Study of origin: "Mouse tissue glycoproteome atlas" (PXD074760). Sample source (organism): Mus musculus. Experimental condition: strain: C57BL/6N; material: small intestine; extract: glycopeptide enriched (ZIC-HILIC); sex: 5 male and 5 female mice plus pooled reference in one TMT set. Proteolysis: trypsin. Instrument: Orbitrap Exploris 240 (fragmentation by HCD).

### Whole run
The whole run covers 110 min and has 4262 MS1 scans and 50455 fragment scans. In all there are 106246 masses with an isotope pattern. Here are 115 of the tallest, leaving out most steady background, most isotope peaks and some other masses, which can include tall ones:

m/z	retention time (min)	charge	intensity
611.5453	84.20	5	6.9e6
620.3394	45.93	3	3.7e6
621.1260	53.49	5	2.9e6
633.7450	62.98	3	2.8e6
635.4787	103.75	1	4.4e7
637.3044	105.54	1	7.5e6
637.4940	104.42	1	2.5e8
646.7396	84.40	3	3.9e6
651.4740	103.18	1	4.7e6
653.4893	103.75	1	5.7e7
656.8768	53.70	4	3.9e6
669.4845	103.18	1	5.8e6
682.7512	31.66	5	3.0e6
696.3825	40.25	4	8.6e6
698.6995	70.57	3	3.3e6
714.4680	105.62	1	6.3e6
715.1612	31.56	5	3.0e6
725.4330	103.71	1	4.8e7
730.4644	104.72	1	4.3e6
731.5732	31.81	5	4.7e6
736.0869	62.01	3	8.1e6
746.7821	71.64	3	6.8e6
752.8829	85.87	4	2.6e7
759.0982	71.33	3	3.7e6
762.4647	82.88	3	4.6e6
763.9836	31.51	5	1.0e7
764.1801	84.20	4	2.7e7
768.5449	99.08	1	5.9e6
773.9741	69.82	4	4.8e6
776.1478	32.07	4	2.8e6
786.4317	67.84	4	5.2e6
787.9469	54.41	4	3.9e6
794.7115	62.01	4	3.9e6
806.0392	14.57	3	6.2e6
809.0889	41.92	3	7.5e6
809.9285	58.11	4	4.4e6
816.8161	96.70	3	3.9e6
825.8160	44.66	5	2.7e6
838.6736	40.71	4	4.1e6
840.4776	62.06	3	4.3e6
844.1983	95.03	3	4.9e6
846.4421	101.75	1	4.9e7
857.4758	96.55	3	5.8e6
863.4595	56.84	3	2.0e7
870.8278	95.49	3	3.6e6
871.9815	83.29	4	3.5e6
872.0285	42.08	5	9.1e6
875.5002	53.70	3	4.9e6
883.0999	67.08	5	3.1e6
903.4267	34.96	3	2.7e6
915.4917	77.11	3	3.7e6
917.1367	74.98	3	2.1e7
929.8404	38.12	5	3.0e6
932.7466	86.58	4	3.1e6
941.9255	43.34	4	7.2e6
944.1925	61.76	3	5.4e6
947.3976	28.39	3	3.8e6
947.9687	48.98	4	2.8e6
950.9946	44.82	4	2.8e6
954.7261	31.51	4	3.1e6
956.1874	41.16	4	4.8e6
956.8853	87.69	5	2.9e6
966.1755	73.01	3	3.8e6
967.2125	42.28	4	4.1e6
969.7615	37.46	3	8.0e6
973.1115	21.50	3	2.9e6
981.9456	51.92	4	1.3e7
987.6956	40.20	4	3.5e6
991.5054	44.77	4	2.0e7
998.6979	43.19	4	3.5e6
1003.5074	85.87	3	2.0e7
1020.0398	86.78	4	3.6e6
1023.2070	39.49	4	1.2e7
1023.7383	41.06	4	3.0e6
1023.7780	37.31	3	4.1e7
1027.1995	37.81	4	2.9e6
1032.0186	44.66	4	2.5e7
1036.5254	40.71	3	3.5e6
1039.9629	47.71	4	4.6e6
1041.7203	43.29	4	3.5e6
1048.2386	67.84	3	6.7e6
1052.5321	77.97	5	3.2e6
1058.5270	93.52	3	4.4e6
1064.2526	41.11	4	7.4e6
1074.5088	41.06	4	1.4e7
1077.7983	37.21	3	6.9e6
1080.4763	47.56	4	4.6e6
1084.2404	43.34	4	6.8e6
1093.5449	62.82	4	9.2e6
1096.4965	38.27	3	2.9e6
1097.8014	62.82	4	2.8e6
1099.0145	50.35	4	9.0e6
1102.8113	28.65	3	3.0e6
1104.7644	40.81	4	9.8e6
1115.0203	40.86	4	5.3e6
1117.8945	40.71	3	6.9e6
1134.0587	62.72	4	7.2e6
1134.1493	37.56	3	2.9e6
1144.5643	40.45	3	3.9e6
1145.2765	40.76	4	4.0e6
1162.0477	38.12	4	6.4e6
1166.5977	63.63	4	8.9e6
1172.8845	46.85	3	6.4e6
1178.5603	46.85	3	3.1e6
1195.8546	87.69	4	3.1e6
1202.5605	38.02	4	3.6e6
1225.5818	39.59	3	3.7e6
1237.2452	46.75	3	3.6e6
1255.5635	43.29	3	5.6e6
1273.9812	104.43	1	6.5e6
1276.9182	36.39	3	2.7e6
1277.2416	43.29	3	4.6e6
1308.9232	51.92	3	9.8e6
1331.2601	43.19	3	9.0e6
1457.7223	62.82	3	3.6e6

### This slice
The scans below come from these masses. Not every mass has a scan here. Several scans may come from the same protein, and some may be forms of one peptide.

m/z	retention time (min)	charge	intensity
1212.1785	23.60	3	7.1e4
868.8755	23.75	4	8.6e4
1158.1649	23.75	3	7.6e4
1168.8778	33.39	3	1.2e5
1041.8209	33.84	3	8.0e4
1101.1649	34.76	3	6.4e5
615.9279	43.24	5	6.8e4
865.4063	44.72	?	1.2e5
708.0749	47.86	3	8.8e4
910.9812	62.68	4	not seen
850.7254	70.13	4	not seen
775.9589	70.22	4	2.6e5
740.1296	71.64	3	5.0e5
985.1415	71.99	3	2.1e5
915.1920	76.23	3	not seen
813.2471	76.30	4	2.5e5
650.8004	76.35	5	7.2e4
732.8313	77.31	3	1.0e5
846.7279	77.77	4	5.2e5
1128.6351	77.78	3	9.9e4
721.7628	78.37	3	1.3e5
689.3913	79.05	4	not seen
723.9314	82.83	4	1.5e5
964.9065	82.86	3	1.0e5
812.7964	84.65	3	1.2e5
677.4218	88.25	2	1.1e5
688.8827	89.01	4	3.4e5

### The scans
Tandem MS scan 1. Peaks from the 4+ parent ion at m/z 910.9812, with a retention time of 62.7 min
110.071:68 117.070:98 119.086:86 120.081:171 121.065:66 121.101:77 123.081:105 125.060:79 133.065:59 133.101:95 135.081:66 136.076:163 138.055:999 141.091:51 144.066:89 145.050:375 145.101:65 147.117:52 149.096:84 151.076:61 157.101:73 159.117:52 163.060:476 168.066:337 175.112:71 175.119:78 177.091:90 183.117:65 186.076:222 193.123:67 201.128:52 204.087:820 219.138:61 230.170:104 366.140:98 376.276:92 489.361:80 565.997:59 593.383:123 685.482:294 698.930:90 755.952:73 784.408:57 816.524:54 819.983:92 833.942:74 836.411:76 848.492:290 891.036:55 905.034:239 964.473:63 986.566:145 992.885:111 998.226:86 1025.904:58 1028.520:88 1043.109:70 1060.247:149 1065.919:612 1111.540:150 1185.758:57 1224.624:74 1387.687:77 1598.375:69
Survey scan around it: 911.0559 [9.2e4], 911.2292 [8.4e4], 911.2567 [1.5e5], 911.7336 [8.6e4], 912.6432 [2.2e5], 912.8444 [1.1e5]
Best hit: (tmt)-NYSEGLSVHTHIVSTSNFSETSAFMPVLK(tmt), probability 0.90
Fragment assignments: 685.482 is y4, 120.081 is imm(F), 136.076 is imm(Y), 230.170 is cleaved tag, 376.276 is y1, 1028.520 is b17++, 489.361 is y2, 833.942 is b13++, 110.071 is imm(H), 784.408 is b12++, 816.524 is y5

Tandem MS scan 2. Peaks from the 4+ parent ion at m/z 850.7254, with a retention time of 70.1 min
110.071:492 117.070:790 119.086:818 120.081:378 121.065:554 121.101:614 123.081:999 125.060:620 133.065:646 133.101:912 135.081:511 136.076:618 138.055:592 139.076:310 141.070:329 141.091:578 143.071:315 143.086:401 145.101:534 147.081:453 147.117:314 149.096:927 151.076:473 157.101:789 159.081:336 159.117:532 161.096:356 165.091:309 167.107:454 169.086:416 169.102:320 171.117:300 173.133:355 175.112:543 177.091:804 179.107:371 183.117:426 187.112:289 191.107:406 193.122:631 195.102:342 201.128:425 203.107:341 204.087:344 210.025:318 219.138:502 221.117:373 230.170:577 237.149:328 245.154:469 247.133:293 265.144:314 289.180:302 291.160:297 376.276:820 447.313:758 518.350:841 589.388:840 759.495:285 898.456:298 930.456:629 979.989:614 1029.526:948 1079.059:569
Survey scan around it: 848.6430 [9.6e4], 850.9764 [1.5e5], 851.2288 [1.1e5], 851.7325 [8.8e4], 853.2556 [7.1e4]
Best hit: (ac)-TDLEK(tmt)PSITGHM(ox)FDVVVIGGGISGLAAAK(tmt), probability 0.90
Fragment assignments: 1029.526 is b16++, 518.350 is y3, 589.388 is y4, 376.276 is y1, 447.313 is y2, 930.456 is b14++, 979.989 is b15++, 230.170 is cleaved tag, 1079.059 is b17++, 110.071 is imm(H), 120.081 is imm(F), 759.495 is y6

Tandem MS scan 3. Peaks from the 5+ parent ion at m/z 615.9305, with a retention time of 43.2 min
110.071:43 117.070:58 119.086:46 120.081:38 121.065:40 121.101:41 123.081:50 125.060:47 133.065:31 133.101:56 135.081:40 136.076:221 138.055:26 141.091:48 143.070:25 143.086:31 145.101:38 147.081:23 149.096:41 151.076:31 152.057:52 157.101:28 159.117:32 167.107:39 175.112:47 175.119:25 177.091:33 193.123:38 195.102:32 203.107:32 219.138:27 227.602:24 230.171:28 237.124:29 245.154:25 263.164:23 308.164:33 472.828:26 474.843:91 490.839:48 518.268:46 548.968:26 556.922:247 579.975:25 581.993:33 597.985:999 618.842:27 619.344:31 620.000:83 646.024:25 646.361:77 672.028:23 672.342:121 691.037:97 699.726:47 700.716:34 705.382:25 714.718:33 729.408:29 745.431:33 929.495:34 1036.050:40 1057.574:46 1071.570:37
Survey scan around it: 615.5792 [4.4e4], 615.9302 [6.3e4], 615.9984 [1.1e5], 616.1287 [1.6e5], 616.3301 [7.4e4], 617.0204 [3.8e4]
Best hit: TYTVRNEHVK(tmt)WVDVGGAYVGPTQNR, probability 0.90
Fragment assignments: 136.076 is imm(Y), 672.342 is y6, 691.037 is b16+++, 620.000 is b13+++, 518.268 is y4, 110.071 is imm(H), 1036.050 is b16++, 1071.570 is b17++, 929.495 is b13++, 714.718 is b17+++, 308.164 is y5++, 237.124 is a2, 729.408 is b10++, 230.171 is cleaved tag, 175.119 is y1, 672.028 is b15+++

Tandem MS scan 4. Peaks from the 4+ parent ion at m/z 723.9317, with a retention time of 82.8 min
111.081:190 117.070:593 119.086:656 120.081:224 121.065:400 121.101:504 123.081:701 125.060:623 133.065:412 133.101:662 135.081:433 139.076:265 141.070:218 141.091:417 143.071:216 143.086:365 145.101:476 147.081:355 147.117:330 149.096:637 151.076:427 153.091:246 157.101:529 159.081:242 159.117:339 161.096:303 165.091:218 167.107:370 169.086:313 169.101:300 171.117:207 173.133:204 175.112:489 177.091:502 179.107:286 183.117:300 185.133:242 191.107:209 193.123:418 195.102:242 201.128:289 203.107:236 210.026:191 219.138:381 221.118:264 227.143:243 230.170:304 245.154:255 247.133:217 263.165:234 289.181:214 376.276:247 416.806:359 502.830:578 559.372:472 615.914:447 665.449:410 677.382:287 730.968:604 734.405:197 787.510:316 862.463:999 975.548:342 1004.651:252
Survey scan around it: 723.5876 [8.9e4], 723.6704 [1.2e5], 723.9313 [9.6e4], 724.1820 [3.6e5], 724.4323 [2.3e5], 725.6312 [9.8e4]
Best hit: (tmt)-FVGGSGQISEQIMVLLGDK(tmt)VK(tmt), probability 0.99
Fragment assignments: 862.463 is b7, 730.968 is y9++, 502.830 is y5++, 559.372 is y6++, 615.914 is y7++, 665.449 is y8++, 416.806 is y3++, 975.548 is b8, 787.510 is y10++, 230.170 is cleaved tag, 677.382 is b5, 1004.651 is y5, 376.276 is y1, 120.081 is imm(F), 734.405 is b6

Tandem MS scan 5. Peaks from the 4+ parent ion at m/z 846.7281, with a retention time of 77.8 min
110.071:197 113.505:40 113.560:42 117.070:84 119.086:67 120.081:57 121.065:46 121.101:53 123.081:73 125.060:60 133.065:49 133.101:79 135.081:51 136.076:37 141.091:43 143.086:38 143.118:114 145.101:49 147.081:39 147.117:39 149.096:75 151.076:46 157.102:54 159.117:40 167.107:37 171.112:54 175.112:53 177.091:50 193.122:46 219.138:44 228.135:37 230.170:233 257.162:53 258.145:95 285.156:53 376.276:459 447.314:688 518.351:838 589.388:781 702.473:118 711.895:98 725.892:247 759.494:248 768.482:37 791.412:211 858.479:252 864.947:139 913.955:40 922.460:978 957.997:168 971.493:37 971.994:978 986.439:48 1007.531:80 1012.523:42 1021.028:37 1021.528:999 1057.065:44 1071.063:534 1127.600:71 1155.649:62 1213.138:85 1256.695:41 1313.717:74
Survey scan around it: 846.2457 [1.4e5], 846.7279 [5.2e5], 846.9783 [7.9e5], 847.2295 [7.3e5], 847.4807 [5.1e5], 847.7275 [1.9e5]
Relative to scan 2, the neutral mass is about 15.99 Da lighter. Shared peaks include that scan's y1, y2, y3, y4 and y6. Moved by the same mass, divided by the ion's charge: that scan's b14++ to 922.460, b15++ to 971.994, b16++ to 1021.528, b17++ to 1071.063.
Best hit: (ac)-TDLEK(tmt)PSITGHMFDVVVIGGGISGLAAAK(tmt), probability 0.99
Fragment assignments: 1021.528 is b16++, 922.460 is b14++, 971.994 is b15++, 518.351 is y3, 589.388 is y4, 447.314 is y2, 1071.063 is b17++, 376.276 is y1, 858.479 is b5, 759.494 is y6, 725.892 is b11++, 230.170 is cleaved tag, 791.412 is b12++, 110.071 is imm(H), 864.947 is b13++, 702.473 is y5, 143.118 is internal-IG-CO, 258.145 is internal-GIS, 1213.138 is b21++, 1313.717 is b10, 1127.600 is b18++, 1155.649 is b8, 120.081 is imm(F), 171.112 is internal-IG, 285.156 is internal-IGGG, 1012.523 is b16-H2O++, 1256.695 is b9, 913.955 is b14-NH3++, 228.135 is internal-IGG

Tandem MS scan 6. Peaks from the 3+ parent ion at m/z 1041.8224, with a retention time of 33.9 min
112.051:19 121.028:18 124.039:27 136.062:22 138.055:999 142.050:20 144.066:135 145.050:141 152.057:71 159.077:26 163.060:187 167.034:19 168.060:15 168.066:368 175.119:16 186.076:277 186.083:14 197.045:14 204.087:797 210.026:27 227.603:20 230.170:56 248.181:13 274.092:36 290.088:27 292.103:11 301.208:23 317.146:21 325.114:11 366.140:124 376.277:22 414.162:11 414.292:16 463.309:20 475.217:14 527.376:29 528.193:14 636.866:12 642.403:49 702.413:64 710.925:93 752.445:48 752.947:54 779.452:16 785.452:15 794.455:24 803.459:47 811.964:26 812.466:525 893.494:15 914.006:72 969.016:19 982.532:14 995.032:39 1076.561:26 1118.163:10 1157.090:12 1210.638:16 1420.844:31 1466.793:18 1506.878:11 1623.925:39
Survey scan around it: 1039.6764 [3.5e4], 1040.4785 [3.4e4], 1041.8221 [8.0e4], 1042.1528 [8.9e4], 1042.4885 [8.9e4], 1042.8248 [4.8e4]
Best hit: (tmt)-AILDNTTSK(tmt) with an N-glycan of about 1703 Da, composition not settled, probability 0.90
Fragment assignments: 138.055 is HexNAc fragment, 204.087 is HexNAc, 812.466 is Y1++, 168.066 is HexNAc-2H2O, 186.076 is HexNAc-H2O, 144.066 is HexNAc fragment, 366.140 is HexHexNAc, 710.925 is Y0++, 914.006 is Y2++, 230.170 is cleaved tag, 642.403 is b4, 1623.925 is Y1, 995.032 is Y3++, 1420.844 is Y0, 527.376 is b3, 301.208 is b1, 376.277 is y1, 317.146 is internal-NTT, 463.309 is y2, 414.292 is b2, 779.452 is y5, 528.193 is Hex2HexNAc, 1157.090 is Y5++

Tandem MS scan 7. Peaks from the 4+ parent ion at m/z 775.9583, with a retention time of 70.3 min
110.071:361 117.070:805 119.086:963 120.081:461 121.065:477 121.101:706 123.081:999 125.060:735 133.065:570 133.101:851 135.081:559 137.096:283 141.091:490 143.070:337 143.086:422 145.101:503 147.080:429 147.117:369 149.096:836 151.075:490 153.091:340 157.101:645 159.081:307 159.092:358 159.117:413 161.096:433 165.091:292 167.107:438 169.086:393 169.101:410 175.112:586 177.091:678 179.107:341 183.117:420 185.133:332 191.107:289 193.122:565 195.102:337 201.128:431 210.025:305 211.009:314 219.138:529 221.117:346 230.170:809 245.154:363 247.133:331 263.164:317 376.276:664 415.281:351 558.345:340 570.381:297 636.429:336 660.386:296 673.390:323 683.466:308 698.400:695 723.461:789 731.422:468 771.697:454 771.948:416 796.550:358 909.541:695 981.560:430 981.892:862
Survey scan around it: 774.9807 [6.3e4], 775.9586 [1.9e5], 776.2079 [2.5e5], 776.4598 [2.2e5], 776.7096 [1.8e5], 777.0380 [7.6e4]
Best hit: (tmt)-K(tmt)IEASQTEFEK(tmt)NVWSFLK(tmt), probability 0.99
Fragment assignments: 230.170 is cleaved tag, 723.461 is y4, 698.400 is b12+++, 909.541 is y5, 376.276 is y1, 731.422 is b13+++, 120.081 is imm(F), 771.697 is prec-NH3++++, 981.560 is b11-NH3++, 771.948 is prec-NH3++++ M+1, 159.092 is imm(W), 415.281 is b3++, 558.345 is b6++, 636.429 is y3, 673.390 is b8++, 660.386 is b11+++

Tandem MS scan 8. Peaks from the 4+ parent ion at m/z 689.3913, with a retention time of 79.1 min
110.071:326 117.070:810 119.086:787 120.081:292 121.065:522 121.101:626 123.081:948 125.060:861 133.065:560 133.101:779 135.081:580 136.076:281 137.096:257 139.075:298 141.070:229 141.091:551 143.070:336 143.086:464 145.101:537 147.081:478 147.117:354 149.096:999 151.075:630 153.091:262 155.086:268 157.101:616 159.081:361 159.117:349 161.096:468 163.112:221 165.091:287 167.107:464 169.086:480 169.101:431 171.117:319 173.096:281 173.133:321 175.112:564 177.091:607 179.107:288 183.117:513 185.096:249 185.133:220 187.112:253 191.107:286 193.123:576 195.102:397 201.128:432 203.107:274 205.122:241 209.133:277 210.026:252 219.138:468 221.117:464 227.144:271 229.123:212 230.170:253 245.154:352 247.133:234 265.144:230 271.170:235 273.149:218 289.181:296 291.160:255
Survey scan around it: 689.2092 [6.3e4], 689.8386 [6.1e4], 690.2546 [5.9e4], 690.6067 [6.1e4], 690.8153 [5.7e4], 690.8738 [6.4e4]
Best hit: (tmt)-EGERAPLLGSRRPAVSAASAVFAGR, probability 0.45 / (tmt)-SGVSGTLSTQSLGSRNFIRNSK(tmt), probability 0.10 / another sequence or form, probability 0.45
Different peptides fit this precursor.
Fragment assignments (best match): 120.081 is imm(F), 230.170 is cleaved tag

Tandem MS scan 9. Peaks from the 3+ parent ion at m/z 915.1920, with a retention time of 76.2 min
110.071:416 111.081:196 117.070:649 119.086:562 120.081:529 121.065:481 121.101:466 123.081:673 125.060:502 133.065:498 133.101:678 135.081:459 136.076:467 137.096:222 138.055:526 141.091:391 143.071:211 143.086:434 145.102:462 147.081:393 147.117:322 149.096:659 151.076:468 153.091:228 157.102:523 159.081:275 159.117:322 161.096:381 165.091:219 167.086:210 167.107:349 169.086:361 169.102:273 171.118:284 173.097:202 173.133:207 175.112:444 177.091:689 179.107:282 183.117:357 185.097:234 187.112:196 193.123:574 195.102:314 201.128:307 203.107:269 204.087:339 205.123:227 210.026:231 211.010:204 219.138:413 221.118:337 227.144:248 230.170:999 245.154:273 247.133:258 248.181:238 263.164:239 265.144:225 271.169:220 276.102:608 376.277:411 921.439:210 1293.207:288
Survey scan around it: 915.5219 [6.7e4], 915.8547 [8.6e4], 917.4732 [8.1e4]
Best hit: (tmt)-IEASQTEFEK(tmt)NVWSFLK(tmt), probability 0.60 / (tmt)-RTLENGVNVTVSQINTVLSGRTR, probability 0.15 / another sequence or form, probability 0.25
Different peptides fit this precursor.
Fragment assignments (best match): 230.170 is cleaved tag, 120.081 is imm(F), 376.277 is y1

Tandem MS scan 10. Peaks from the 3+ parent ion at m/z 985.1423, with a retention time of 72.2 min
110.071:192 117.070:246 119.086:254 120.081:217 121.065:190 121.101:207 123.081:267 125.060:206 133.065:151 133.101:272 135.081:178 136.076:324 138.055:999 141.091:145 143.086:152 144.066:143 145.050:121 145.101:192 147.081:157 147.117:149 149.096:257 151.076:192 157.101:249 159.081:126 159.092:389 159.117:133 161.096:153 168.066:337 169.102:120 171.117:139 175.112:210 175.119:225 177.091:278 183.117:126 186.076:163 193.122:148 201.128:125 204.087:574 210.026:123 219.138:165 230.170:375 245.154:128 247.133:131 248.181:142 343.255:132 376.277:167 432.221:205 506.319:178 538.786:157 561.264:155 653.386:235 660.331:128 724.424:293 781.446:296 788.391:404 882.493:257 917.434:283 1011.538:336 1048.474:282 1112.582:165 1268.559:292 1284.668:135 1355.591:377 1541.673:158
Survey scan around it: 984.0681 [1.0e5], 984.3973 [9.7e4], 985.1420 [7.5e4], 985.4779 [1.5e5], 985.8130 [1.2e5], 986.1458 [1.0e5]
Best hit: (tmt)-IYFAGTETATQWSGYMEGAVEAGER, probability 0.99
Fragment assignments: 788.391 is y8, 159.092 is imm(W), 1355.591 is y13, 230.170 is cleaved tag, 1011.538 is b7, 136.076 is imm(Y), 781.446 is b5, 724.424 is b4, 1268.559 is y12, 917.434 is y9, 1048.474 is y10, 882.493 is b6, 653.386 is b3, 175.119 is y1, 120.081 is imm(F), 432.221 is y4, 506.319 is b2, 1112.582 is b8, 1541.673 is y14, 561.264 is y5, 1284.668 is b10, 343.255 is b1, 660.331 is y6

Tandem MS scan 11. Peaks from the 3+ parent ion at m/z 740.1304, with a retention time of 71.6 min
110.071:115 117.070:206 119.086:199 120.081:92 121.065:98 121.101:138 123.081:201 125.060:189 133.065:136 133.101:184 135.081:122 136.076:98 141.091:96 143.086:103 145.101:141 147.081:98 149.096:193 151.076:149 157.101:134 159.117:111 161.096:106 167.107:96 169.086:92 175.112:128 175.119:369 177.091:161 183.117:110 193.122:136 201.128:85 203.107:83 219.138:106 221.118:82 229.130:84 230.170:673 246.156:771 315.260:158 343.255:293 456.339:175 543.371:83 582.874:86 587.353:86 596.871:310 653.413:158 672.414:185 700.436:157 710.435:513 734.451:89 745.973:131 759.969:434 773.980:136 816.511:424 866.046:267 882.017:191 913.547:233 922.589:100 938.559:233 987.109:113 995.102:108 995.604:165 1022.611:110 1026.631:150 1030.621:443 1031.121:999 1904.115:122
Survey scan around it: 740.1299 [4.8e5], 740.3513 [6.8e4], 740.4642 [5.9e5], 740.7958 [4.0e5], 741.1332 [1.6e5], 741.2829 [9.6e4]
Best hit: (tmt)-LLSEYK(tmt)INVLVLEAR, probability 0.99
Fragment assignments: 246.156 is y2, 230.170 is cleaved tag, 710.435 is b8++, 759.969 is b9++, 816.511 is b10++, 175.119 is y1, 596.871 is b6++, 343.255 is b1, 866.046 is b11++, 938.559 is y14++, 913.547 is y8, 882.017 is y13++, 672.414 is b4, 456.339 is b2, 315.260 is a1, 653.413 is b7++, 700.436 is y6, 1026.631 is y9, 773.980 is y11++, 987.109 is b13++, 922.589 is b12++, 136.076 is imm(Y), 734.451 is prec-NH3+++, 587.353 is y5, 229.130 is y2-NH3, 543.371 is b3

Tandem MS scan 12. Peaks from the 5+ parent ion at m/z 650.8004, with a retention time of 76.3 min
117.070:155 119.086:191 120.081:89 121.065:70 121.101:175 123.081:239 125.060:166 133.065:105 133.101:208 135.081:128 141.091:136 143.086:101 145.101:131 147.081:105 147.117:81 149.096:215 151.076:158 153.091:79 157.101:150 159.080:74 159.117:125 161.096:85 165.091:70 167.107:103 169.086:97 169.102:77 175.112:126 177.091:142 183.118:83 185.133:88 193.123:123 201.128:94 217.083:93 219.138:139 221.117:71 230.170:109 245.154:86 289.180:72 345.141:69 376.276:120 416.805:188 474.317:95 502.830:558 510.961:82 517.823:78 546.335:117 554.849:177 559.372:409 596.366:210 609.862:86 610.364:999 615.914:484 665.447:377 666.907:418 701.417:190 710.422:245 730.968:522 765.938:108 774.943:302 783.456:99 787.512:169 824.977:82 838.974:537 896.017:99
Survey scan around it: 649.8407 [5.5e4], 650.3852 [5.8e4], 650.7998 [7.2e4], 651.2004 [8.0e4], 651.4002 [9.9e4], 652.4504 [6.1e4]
Compared with scan 4, the neutral mass is about 357.27 Da heavier. Recurring here: scan 4's y1, y3++, y5++, y6++, y7++, y8++, y9++ and y10++.
Best hit: (tmt)-K(tmt)FVGGSGQISEQIMVLLGDK(tmt)VK(tmt), probability 0.99
Fragment assignments: 610.364 is b8++, 502.830 is y5++, 838.974 is b12++, 730.968 is y9++, 615.914 is y7++, 666.907 is b9++, 559.372 is y6++, 665.447 is y8++, 774.943 is b11++, 710.422 is b10++, 701.417 is b10-H2O++, 416.805 is y3++, 787.512 is y10++, 376.276 is y1, 546.335 is b7++, 230.170 is cleaved tag, 765.938 is b11-H2O++, 474.317 is y4++, 217.083 is internal-SE, 120.081 is imm(F), 517.823 is b6++, 345.141 is internal-SEQ

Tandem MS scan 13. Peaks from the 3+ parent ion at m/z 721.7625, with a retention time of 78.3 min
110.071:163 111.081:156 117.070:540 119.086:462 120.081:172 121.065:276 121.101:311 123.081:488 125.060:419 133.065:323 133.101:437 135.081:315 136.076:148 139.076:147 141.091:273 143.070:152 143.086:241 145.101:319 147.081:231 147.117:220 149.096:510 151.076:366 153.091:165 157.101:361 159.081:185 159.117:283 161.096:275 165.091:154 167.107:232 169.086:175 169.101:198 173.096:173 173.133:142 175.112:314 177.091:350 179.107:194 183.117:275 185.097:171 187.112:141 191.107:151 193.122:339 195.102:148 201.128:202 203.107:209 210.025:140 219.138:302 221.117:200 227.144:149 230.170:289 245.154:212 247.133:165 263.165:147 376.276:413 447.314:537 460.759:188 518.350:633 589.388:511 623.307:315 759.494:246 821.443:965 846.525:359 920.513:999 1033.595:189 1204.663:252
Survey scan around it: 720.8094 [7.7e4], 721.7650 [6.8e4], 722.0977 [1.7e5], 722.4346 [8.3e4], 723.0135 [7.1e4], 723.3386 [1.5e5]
Against scan 5, this peptide measures about 1220.62 Da lighter. Recurring here: that scan's y1, y2, y3, y4 and y6.
Best hit: (tmt)-MFDVVVIGGGISGLAAAK(tmt), probability 0.99
Fragment assignments: 920.513 is b6, 821.443 is b5, 518.350 is y3, 447.314 is y2, 589.388 is y4, 376.276 is y1, 846.525 is y7, 623.307 is b3, 230.170 is cleaved tag, 1204.663 is b10, 759.494 is y6, 1033.595 is b7, 120.081 is imm(F)

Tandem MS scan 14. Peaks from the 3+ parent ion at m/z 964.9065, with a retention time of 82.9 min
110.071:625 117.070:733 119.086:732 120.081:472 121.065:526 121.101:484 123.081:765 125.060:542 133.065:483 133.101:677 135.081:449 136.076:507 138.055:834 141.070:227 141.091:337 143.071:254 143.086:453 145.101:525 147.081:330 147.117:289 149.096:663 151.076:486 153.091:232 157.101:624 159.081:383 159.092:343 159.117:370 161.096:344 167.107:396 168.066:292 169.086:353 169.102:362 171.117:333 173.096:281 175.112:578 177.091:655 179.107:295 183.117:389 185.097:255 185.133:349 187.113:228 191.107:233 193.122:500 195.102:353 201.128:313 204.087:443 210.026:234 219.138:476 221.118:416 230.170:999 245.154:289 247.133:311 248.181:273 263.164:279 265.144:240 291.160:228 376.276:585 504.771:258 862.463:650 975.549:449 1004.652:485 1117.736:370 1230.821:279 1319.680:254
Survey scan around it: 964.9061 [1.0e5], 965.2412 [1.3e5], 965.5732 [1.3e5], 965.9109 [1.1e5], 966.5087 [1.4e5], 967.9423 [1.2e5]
Same neutral mass as scan 4, at another charge and at about the same time. The peaks in common include that scan's b7, b8, y1 and y5.
Best hit: (tmt)-FVGGSGQISEQIMVLLGDK(tmt)VK(tmt), probability 0.90
Fragment assignments: 230.170 is cleaved tag, 862.463 is b7, 376.276 is y1, 1004.652 is y5, 120.081 is imm(F), 975.549 is b8, 1117.736 is y6, 1230.821 is y7, 1319.680 is b11

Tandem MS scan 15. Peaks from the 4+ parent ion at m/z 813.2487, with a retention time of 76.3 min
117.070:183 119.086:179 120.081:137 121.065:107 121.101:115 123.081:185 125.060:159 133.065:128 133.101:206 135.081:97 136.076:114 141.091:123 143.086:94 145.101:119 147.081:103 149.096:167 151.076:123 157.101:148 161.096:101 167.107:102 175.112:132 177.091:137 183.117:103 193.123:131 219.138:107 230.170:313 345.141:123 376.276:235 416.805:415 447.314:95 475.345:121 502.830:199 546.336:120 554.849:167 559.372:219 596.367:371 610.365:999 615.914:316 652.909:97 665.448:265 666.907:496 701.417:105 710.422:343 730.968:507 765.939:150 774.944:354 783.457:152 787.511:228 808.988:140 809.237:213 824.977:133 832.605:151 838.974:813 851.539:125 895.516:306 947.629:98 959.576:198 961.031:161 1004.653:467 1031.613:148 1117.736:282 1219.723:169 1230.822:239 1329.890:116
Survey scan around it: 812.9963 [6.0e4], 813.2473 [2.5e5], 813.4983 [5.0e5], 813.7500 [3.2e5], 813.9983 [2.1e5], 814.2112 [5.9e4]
Same neutral mass as scan 12, in a different charge state and at about the same time. Shared peaks include scan 12's y1, y3++, y5++, y6++, y7++, y8++, y9++ and y10++.
Best hit: (tmt)-K(tmt)FVGGSGQISEQIMVLLGDK(tmt)VK(tmt), probability 0.99
Fragment assignments: 610.365 is b8++, 838.974 is b12++, 730.968 is y9++, 666.907 is b9++, 1004.653 is y5, 416.805 is y3++, 774.944 is b11++, 710.422 is b10++, 615.914 is y7++, 230.170 is cleaved tag, 895.516 is b13++, 1117.736 is y6, 665.448 is y8++, 1230.822 is y7, 376.276 is y1, 787.511 is y10++, 559.372 is y6++, 809.237 is prec-NH3++++ M+1, 502.830 is y5++, 959.576 is y13++, 1219.723 is b8, 961.031 is b14++, 832.605 is y3, 765.939 is b11-H2O++, 808.988 is prec-NH3++++, 120.081 is imm(F), 851.539 is y11++, 345.141 is internal-SEQ, 475.345 is y2, 546.336 is b7++, 1329.890 is y8, 701.417 is b10-H2O++, 947.629 is y4

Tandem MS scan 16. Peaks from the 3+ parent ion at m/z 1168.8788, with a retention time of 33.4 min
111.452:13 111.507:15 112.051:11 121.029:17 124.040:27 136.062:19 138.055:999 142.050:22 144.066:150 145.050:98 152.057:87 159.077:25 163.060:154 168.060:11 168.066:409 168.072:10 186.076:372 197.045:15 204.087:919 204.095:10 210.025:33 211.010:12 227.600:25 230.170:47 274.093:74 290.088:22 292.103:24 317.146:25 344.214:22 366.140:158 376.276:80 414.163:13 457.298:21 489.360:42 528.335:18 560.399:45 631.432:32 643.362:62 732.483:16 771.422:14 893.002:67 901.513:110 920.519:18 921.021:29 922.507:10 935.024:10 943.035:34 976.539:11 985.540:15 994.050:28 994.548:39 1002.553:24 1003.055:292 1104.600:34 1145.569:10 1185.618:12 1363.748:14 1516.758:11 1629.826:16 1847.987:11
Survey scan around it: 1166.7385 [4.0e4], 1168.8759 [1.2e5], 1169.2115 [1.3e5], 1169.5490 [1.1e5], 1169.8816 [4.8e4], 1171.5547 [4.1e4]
Best hit: (tmt)-NLADQGNQTAAIK(tmt), glycosylated (about 1703 Da of glycan, composition uncertain), probability 0.90
Fragment assignments: 138.055 is HexNAc fragment, 204.087 is HexNAc, 168.066 is HexNAc-2H2O, 186.076 is HexNAc-H2O, 1003.055 is Y1++, 366.140 is HexHexNAc, 144.066 is HexNAc fragment, 901.513 is Y0++, 376.276 is y1, 643.362 is b4, 230.170 is cleaved tag, 560.399 is y3, 489.360 is y2, 1104.600 is Y2++, 631.432 is y4, 344.214 is b1, 457.298 is b2, 528.335 is b3, 732.483 is y5, 771.422 is b5, 1185.618 is Y3++

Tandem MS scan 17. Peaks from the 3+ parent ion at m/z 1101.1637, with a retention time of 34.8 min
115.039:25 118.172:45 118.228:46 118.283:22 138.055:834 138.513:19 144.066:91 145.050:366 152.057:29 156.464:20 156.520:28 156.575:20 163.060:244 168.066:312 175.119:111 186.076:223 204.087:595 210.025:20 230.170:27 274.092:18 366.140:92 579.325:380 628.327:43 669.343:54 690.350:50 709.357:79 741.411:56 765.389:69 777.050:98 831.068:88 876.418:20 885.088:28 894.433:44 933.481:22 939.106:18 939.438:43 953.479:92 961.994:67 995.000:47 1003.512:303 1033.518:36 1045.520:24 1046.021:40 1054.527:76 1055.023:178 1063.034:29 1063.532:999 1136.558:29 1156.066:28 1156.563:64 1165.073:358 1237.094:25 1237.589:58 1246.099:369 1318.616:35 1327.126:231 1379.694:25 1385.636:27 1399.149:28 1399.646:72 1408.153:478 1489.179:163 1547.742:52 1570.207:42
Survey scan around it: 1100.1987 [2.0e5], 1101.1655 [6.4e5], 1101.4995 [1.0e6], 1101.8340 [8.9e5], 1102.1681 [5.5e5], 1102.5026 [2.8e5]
Best hit: (tmt)-ANESRLEEADQLYR with an N-glycan of about 1378 Da, composition not settled, probability 0.90
Fragment assignments: 1063.532 is Y1++, 138.055 is HexNAc fragment, 204.087 is HexNAc, 1408.153 is Y5++, 579.325 is y4, 1246.099 is Y3++, 1165.073 is Y2++, 168.066 is HexNAc-2H2O, 1327.126 is Y4++, 186.076 is HexNAc-H2O, 175.119 is y1, 777.050 is Y2+++, 366.140 is HexHexNAc, 144.066 is HexNAc fragment, 831.068 is Y3+++, 709.357 is Y1+++, 765.389 is y6, 961.994 is Y0++, 690.350 is y11++, 894.433 is y7, 939.438 is Y5+++ M+1, 1136.558 is y9, 885.088 is Y4+++, 230.170 is cleaved tag, 1379.694 is y11, 876.418 is y7-H2O, 939.106 is Y5+++

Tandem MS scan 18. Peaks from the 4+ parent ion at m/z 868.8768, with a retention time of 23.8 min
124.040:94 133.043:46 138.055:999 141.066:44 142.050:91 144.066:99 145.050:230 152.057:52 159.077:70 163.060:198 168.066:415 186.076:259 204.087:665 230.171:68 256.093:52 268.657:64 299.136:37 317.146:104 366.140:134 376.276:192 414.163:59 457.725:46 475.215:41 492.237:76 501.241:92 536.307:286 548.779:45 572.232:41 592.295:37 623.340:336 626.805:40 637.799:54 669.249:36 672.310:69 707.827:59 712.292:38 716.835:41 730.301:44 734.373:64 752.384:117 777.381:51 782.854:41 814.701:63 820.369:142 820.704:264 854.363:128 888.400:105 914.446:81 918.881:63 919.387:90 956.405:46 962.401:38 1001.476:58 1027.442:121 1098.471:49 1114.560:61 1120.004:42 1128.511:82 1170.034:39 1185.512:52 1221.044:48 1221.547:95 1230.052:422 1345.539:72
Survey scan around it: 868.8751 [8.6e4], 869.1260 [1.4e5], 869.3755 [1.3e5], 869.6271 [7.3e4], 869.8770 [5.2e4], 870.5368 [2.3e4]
Best hit: (tmt)-NETHSIC(cam)SAC(cam)DESC(cam)K(tmt) carrying about 1216 Da of N-glycan of unsettled composition, probability 0.90
Fragment assignments: 138.055 is HexNAc fragment, 204.087 is HexNAc, 1230.052 is Y1++, 168.066 is HexNAc-2H2O, 623.340 is y3, 536.307 is y2, 820.704 is Y1+++ M+1, 186.076 is HexNAc-H2O, 376.276 is y1, 820.369 is Y1+++, 366.140 is HexHexNAc, 1027.442 is y6, 752.384 is y4, 144.066 is HexNAc fragment, 1128.511 is Y0++, 1345.539 is y9, 159.077 is internal-SA, 230.171 is cleaved tag, 734.373 is y4-H2O, 268.657 is y2++, 1185.512 is y8, 1098.471 is y7, 133.043 is imm(C(cam)), 141.066 is internal-SA-H2O

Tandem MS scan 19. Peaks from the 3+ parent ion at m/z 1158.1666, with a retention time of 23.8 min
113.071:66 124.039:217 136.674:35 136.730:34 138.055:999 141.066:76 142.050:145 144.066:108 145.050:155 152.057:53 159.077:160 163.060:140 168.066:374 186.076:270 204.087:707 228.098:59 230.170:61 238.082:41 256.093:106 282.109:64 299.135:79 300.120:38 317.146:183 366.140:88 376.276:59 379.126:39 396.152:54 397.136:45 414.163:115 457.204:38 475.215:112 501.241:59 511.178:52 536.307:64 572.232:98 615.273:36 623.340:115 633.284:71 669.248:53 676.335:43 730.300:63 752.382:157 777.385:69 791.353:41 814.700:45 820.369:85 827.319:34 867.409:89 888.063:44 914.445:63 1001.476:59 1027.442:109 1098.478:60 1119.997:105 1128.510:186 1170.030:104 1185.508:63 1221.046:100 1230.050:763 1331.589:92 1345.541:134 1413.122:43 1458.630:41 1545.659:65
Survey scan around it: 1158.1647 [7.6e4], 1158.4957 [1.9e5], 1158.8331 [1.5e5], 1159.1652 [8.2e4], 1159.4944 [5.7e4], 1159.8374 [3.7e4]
Best hit: (tmt)-NETHSIC(cam)SAC(cam)DESC(cam)K(tmt) carrying about 1216 Da of N-glycan of unsettled composition, probability 0.90
Fragment assignments: 138.055 is HexNAc fragment, 1230.050 is Y1++, 204.087 is HexNAc, 168.066 is HexNAc-2H2O, 186.076 is HexNAc-H2O, 1128.510 is Y0++, 159.077 is internal-SA, 752.382 is y4, 1345.541 is y9, 623.340 is y3, 1027.442 is y6, 144.066 is HexNAc fragment, 1331.589 is Y2++, 867.409 is y5, 366.140 is HexHexNAc, 820.369 is Y1+++, 141.066 is internal-SA-H2O, 1545.659 is y11, 536.307 is y2, 1185.508 is y8, 230.170 is cleaved tag, 1098.478 is y7, 376.276 is y1, 888.063 is Y2+++, 1458.630 is y10

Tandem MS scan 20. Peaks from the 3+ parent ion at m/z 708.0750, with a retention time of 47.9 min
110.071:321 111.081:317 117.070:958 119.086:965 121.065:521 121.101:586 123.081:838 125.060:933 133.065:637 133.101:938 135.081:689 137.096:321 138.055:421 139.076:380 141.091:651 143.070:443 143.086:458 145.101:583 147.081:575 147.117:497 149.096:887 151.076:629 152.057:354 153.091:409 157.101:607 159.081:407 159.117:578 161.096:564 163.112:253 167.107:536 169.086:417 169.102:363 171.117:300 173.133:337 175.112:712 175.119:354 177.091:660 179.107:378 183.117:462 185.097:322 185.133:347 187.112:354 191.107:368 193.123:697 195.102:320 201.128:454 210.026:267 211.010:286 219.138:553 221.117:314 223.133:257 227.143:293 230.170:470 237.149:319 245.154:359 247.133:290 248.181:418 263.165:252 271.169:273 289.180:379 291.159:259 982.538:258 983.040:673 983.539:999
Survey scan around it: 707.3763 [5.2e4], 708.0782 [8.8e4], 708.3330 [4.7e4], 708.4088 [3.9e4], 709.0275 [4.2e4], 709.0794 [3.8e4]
Best hit: (tmt)-ELGIETYK(tmt)VNVNER, probability 0.60 / another sequence or form, probability 0.40
Fragment assignments: 230.170 is cleaved tag, 175.119 is y1

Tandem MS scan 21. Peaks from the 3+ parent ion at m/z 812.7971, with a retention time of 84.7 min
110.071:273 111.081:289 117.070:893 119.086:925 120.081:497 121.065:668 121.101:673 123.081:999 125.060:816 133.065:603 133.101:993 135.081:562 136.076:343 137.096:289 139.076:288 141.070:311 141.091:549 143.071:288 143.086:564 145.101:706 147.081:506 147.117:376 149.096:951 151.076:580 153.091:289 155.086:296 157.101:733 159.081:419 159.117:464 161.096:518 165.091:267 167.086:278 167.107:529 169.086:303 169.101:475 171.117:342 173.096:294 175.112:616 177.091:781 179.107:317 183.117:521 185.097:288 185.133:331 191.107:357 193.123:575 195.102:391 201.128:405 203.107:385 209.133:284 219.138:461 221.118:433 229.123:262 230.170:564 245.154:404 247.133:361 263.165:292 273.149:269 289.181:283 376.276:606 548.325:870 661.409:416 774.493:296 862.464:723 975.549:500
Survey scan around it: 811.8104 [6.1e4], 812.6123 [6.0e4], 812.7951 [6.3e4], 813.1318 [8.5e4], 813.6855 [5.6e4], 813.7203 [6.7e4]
Relative to scan 14, this peptide measures about 456.33 Da lighter. Recurring here: scan 14's b7, b8 and y1. Shifted by that mass: that scan's y5 to 548.325 (y3 here), y6 to 661.409 (y4 here), y7 to 774.493 (y5 here).
Best hit: (tmt)-FVGGSGQISEQIMVLLGDK(tmt), probability 0.90
Fragment assignments: 548.325 is y3, 862.464 is b7, 376.276 is y1, 230.170 is cleaved tag, 975.549 is b8, 120.081 is imm(F), 661.409 is y4, 774.493 is y5

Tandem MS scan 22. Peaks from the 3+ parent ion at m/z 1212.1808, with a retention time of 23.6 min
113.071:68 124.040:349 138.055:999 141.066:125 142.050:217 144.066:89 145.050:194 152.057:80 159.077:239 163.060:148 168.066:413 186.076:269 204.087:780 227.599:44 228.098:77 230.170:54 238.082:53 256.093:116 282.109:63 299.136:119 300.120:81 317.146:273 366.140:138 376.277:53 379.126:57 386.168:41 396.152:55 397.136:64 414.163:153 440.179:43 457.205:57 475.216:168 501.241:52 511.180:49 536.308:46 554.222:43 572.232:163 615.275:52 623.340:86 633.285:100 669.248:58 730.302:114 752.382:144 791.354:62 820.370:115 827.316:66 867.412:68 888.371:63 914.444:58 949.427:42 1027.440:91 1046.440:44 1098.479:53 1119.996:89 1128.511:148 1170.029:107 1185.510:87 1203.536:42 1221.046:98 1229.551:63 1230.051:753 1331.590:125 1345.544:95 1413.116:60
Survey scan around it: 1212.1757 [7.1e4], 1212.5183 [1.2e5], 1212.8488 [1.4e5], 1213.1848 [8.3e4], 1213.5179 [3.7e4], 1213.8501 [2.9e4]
Best hit: (tmt)-NETHSIC(cam)SAC(cam)DESC(cam)K(tmt) plus an N-glycan near 1379 Da; its composition is open, probability 0.90
Fragment assignments: 138.055 is HexNAc fragment, 204.087 is HexNAc, 1230.051 is Y1++, 168.066 is HexNAc-2H2O, 186.076 is HexNAc-H2O, 159.077 is internal-SA, 1128.511 is Y0++, 752.382 is y4, 366.140 is HexHexNAc, 141.066 is internal-SA-H2O, 1331.590 is Y2++, 820.370 is Y1+++, 1345.544 is y9, 1027.440 is y6, 144.066 is HexNAc fragment, 1185.510 is y8, 623.340 is y3, 867.412 is y5, 230.170 is cleaved tag, 376.277 is y1, 1098.479 is y7, 536.308 is y2

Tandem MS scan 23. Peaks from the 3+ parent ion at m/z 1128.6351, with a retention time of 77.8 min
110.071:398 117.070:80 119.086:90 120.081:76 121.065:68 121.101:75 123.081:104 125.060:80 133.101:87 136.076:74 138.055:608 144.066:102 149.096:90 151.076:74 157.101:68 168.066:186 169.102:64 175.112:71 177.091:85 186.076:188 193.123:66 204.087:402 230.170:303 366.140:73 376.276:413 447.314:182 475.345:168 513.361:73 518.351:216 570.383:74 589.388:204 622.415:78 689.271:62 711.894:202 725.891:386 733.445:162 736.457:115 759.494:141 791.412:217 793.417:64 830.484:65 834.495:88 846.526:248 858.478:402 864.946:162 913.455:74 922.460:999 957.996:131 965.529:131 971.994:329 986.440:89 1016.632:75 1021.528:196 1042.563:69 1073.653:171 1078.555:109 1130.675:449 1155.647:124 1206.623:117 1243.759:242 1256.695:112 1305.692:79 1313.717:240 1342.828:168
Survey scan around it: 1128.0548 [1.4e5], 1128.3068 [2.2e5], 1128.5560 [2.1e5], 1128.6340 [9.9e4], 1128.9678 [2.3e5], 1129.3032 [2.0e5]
Same neutral mass as scan 5, in a different charge state and at about the same time. The peaks in common include that scan's b14++, b15++, b16++, y1, y2, y3, y4 and y6.
Best hit: (ac)-TDLEK(tmt)PSITGHMFDVVVIGGGISGLAAAK(tmt), probability 0.99
Fragment assignments: 922.460 is b14++, 1130.675 is y11, 376.276 is y1, 858.478 is b5, 110.071 is imm(H), 725.891 is b11++, 971.994 is b15++, 230.170 is cleaved tag, 846.526 is y7, 1243.759 is y12, 1313.717 is b10, 791.412 is b12++, 518.351 is y3, 589.388 is y4, 1021.528 is b16++, 447.314 is y2, 1073.653 is y10, 1342.828 is y13, 864.946 is b13++, 759.494 is y6, 1155.647 is b8, 1256.695 is b9, 144.066 is b1, 120.081 is imm(F), 1016.632 is y9, 913.455 is b14-H2O++, 1042.563 is b7, 830.484 is a5

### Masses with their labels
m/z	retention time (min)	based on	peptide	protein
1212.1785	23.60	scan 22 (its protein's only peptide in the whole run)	(tmt)-NETHSIC(cam)SAC(cam)DESC(cam)K(tmt) with an N-glycan of about 1379 Da, composition not settled	Creld2 (rests on one peptide)
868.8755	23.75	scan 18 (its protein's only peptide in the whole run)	(tmt)-NETHSIC(cam)SAC(cam)DESC(cam)K(tmt), glycosylated (about 1216 Da of glycan, composition uncertain)	Creld2 (rests on one peptide)
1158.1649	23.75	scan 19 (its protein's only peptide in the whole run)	(tmt)-NETHSIC(cam)SAC(cam)DESC(cam)K(tmt), glycosylated (about 1216 Da of glycan, composition uncertain)	Creld2 (rests on one peptide)
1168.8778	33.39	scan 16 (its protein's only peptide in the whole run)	(tmt)-NLADQGNQTAAIK(tmt) plus an N-glycan near 1703 Da; its composition is open	Tmtc4 (rests on one peptide)
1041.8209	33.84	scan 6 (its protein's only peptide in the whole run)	(tmt)-AILDNTTSK(tmt) plus an N-glycan near 1703 Da; its composition is open	Mgl2 (rests on one peptide)
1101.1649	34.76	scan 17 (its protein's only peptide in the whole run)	(tmt)-ANESRLEEADQLYR plus an N-glycan near 1378 Da; its composition is open	Tmtc3 (rests on one peptide)
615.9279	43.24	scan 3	TYTVRNEHVK(tmt)WVDVGGAYVGPTQNR	Maoa
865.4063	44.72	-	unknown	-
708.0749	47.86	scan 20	(tmt)-ELGIETYK(tmt)VNVNER (uncertain)	Maoa, if the peptide is right
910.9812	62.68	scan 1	(tmt)-NYSEGLSVHTHIVSTSNFSETSAFMPVLK(tmt)	Sec31a
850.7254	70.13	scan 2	(ac)-TDLEK(tmt)PSITGHM(ox)FDVVVIGGGISGLAAAK(tmt)	Maoa
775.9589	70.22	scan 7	(tmt)-K(tmt)IEASQTEFEK(tmt)NVWSFLK(tmt)	Sec31a
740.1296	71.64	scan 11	(tmt)-LLSEYK(tmt)INVLVLEAR	Maoa
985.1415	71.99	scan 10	(tmt)-IYFAGTETATQWSGYMEGAVEAGER	Maoa
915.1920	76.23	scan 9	(tmt)-IEASQTEFEK(tmt)NVWSFLK(tmt) (uncertain)	Sec31a, if the peptide is right
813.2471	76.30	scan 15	(tmt)-K(tmt)FVGGSGQISEQIMVLLGDK(tmt)VK(tmt)	Maoa
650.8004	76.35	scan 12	(tmt)-K(tmt)FVGGSGQISEQIMVLLGDK(tmt)VK(tmt)	Maoa
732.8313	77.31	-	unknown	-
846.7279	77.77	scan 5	(ac)-TDLEK(tmt)PSITGHMFDVVVIGGGISGLAAAK(tmt)	Maoa
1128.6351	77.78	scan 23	(ac)-TDLEK(tmt)PSITGHMFDVVVIGGGISGLAAAK(tmt)	Maoa
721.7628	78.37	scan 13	(tmt)-MFDVVVIGGGISGLAAAK(tmt)	Maoa
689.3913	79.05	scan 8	(tmt)-EGERAPLLGSRRPAVSAASAVFAGR (only a guess)	-
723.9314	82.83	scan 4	(tmt)-FVGGSGQISEQIMVLLGDK(tmt)VK(tmt)	Maoa
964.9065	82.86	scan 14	(tmt)-FVGGSGQISEQIMVLLGDK(tmt)VK(tmt)	Maoa
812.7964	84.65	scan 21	(tmt)-FVGGSGQISEQIMVLLGDK(tmt)	Maoa
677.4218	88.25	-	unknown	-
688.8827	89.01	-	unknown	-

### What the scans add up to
- Scans 1 and 7: 2 peptides of Protein transport protein Sec31A (Sec31a, Q3UPL0). These scans cover residues 460-477 and 1191-1219 of its 1230 residues. Scan 9 may belong here too.
- Scans 2, 3, 4, 5, 10, 11, 12, 13, 14, 15, 21 and 23: 8 peptides of Amine oxidase [flavin-containing] A (Maoa, Q64133). These scans cover residues 2-45, 52-76, 218-239 and 430-454 of its 526 residues. Scan 20 may belong here too.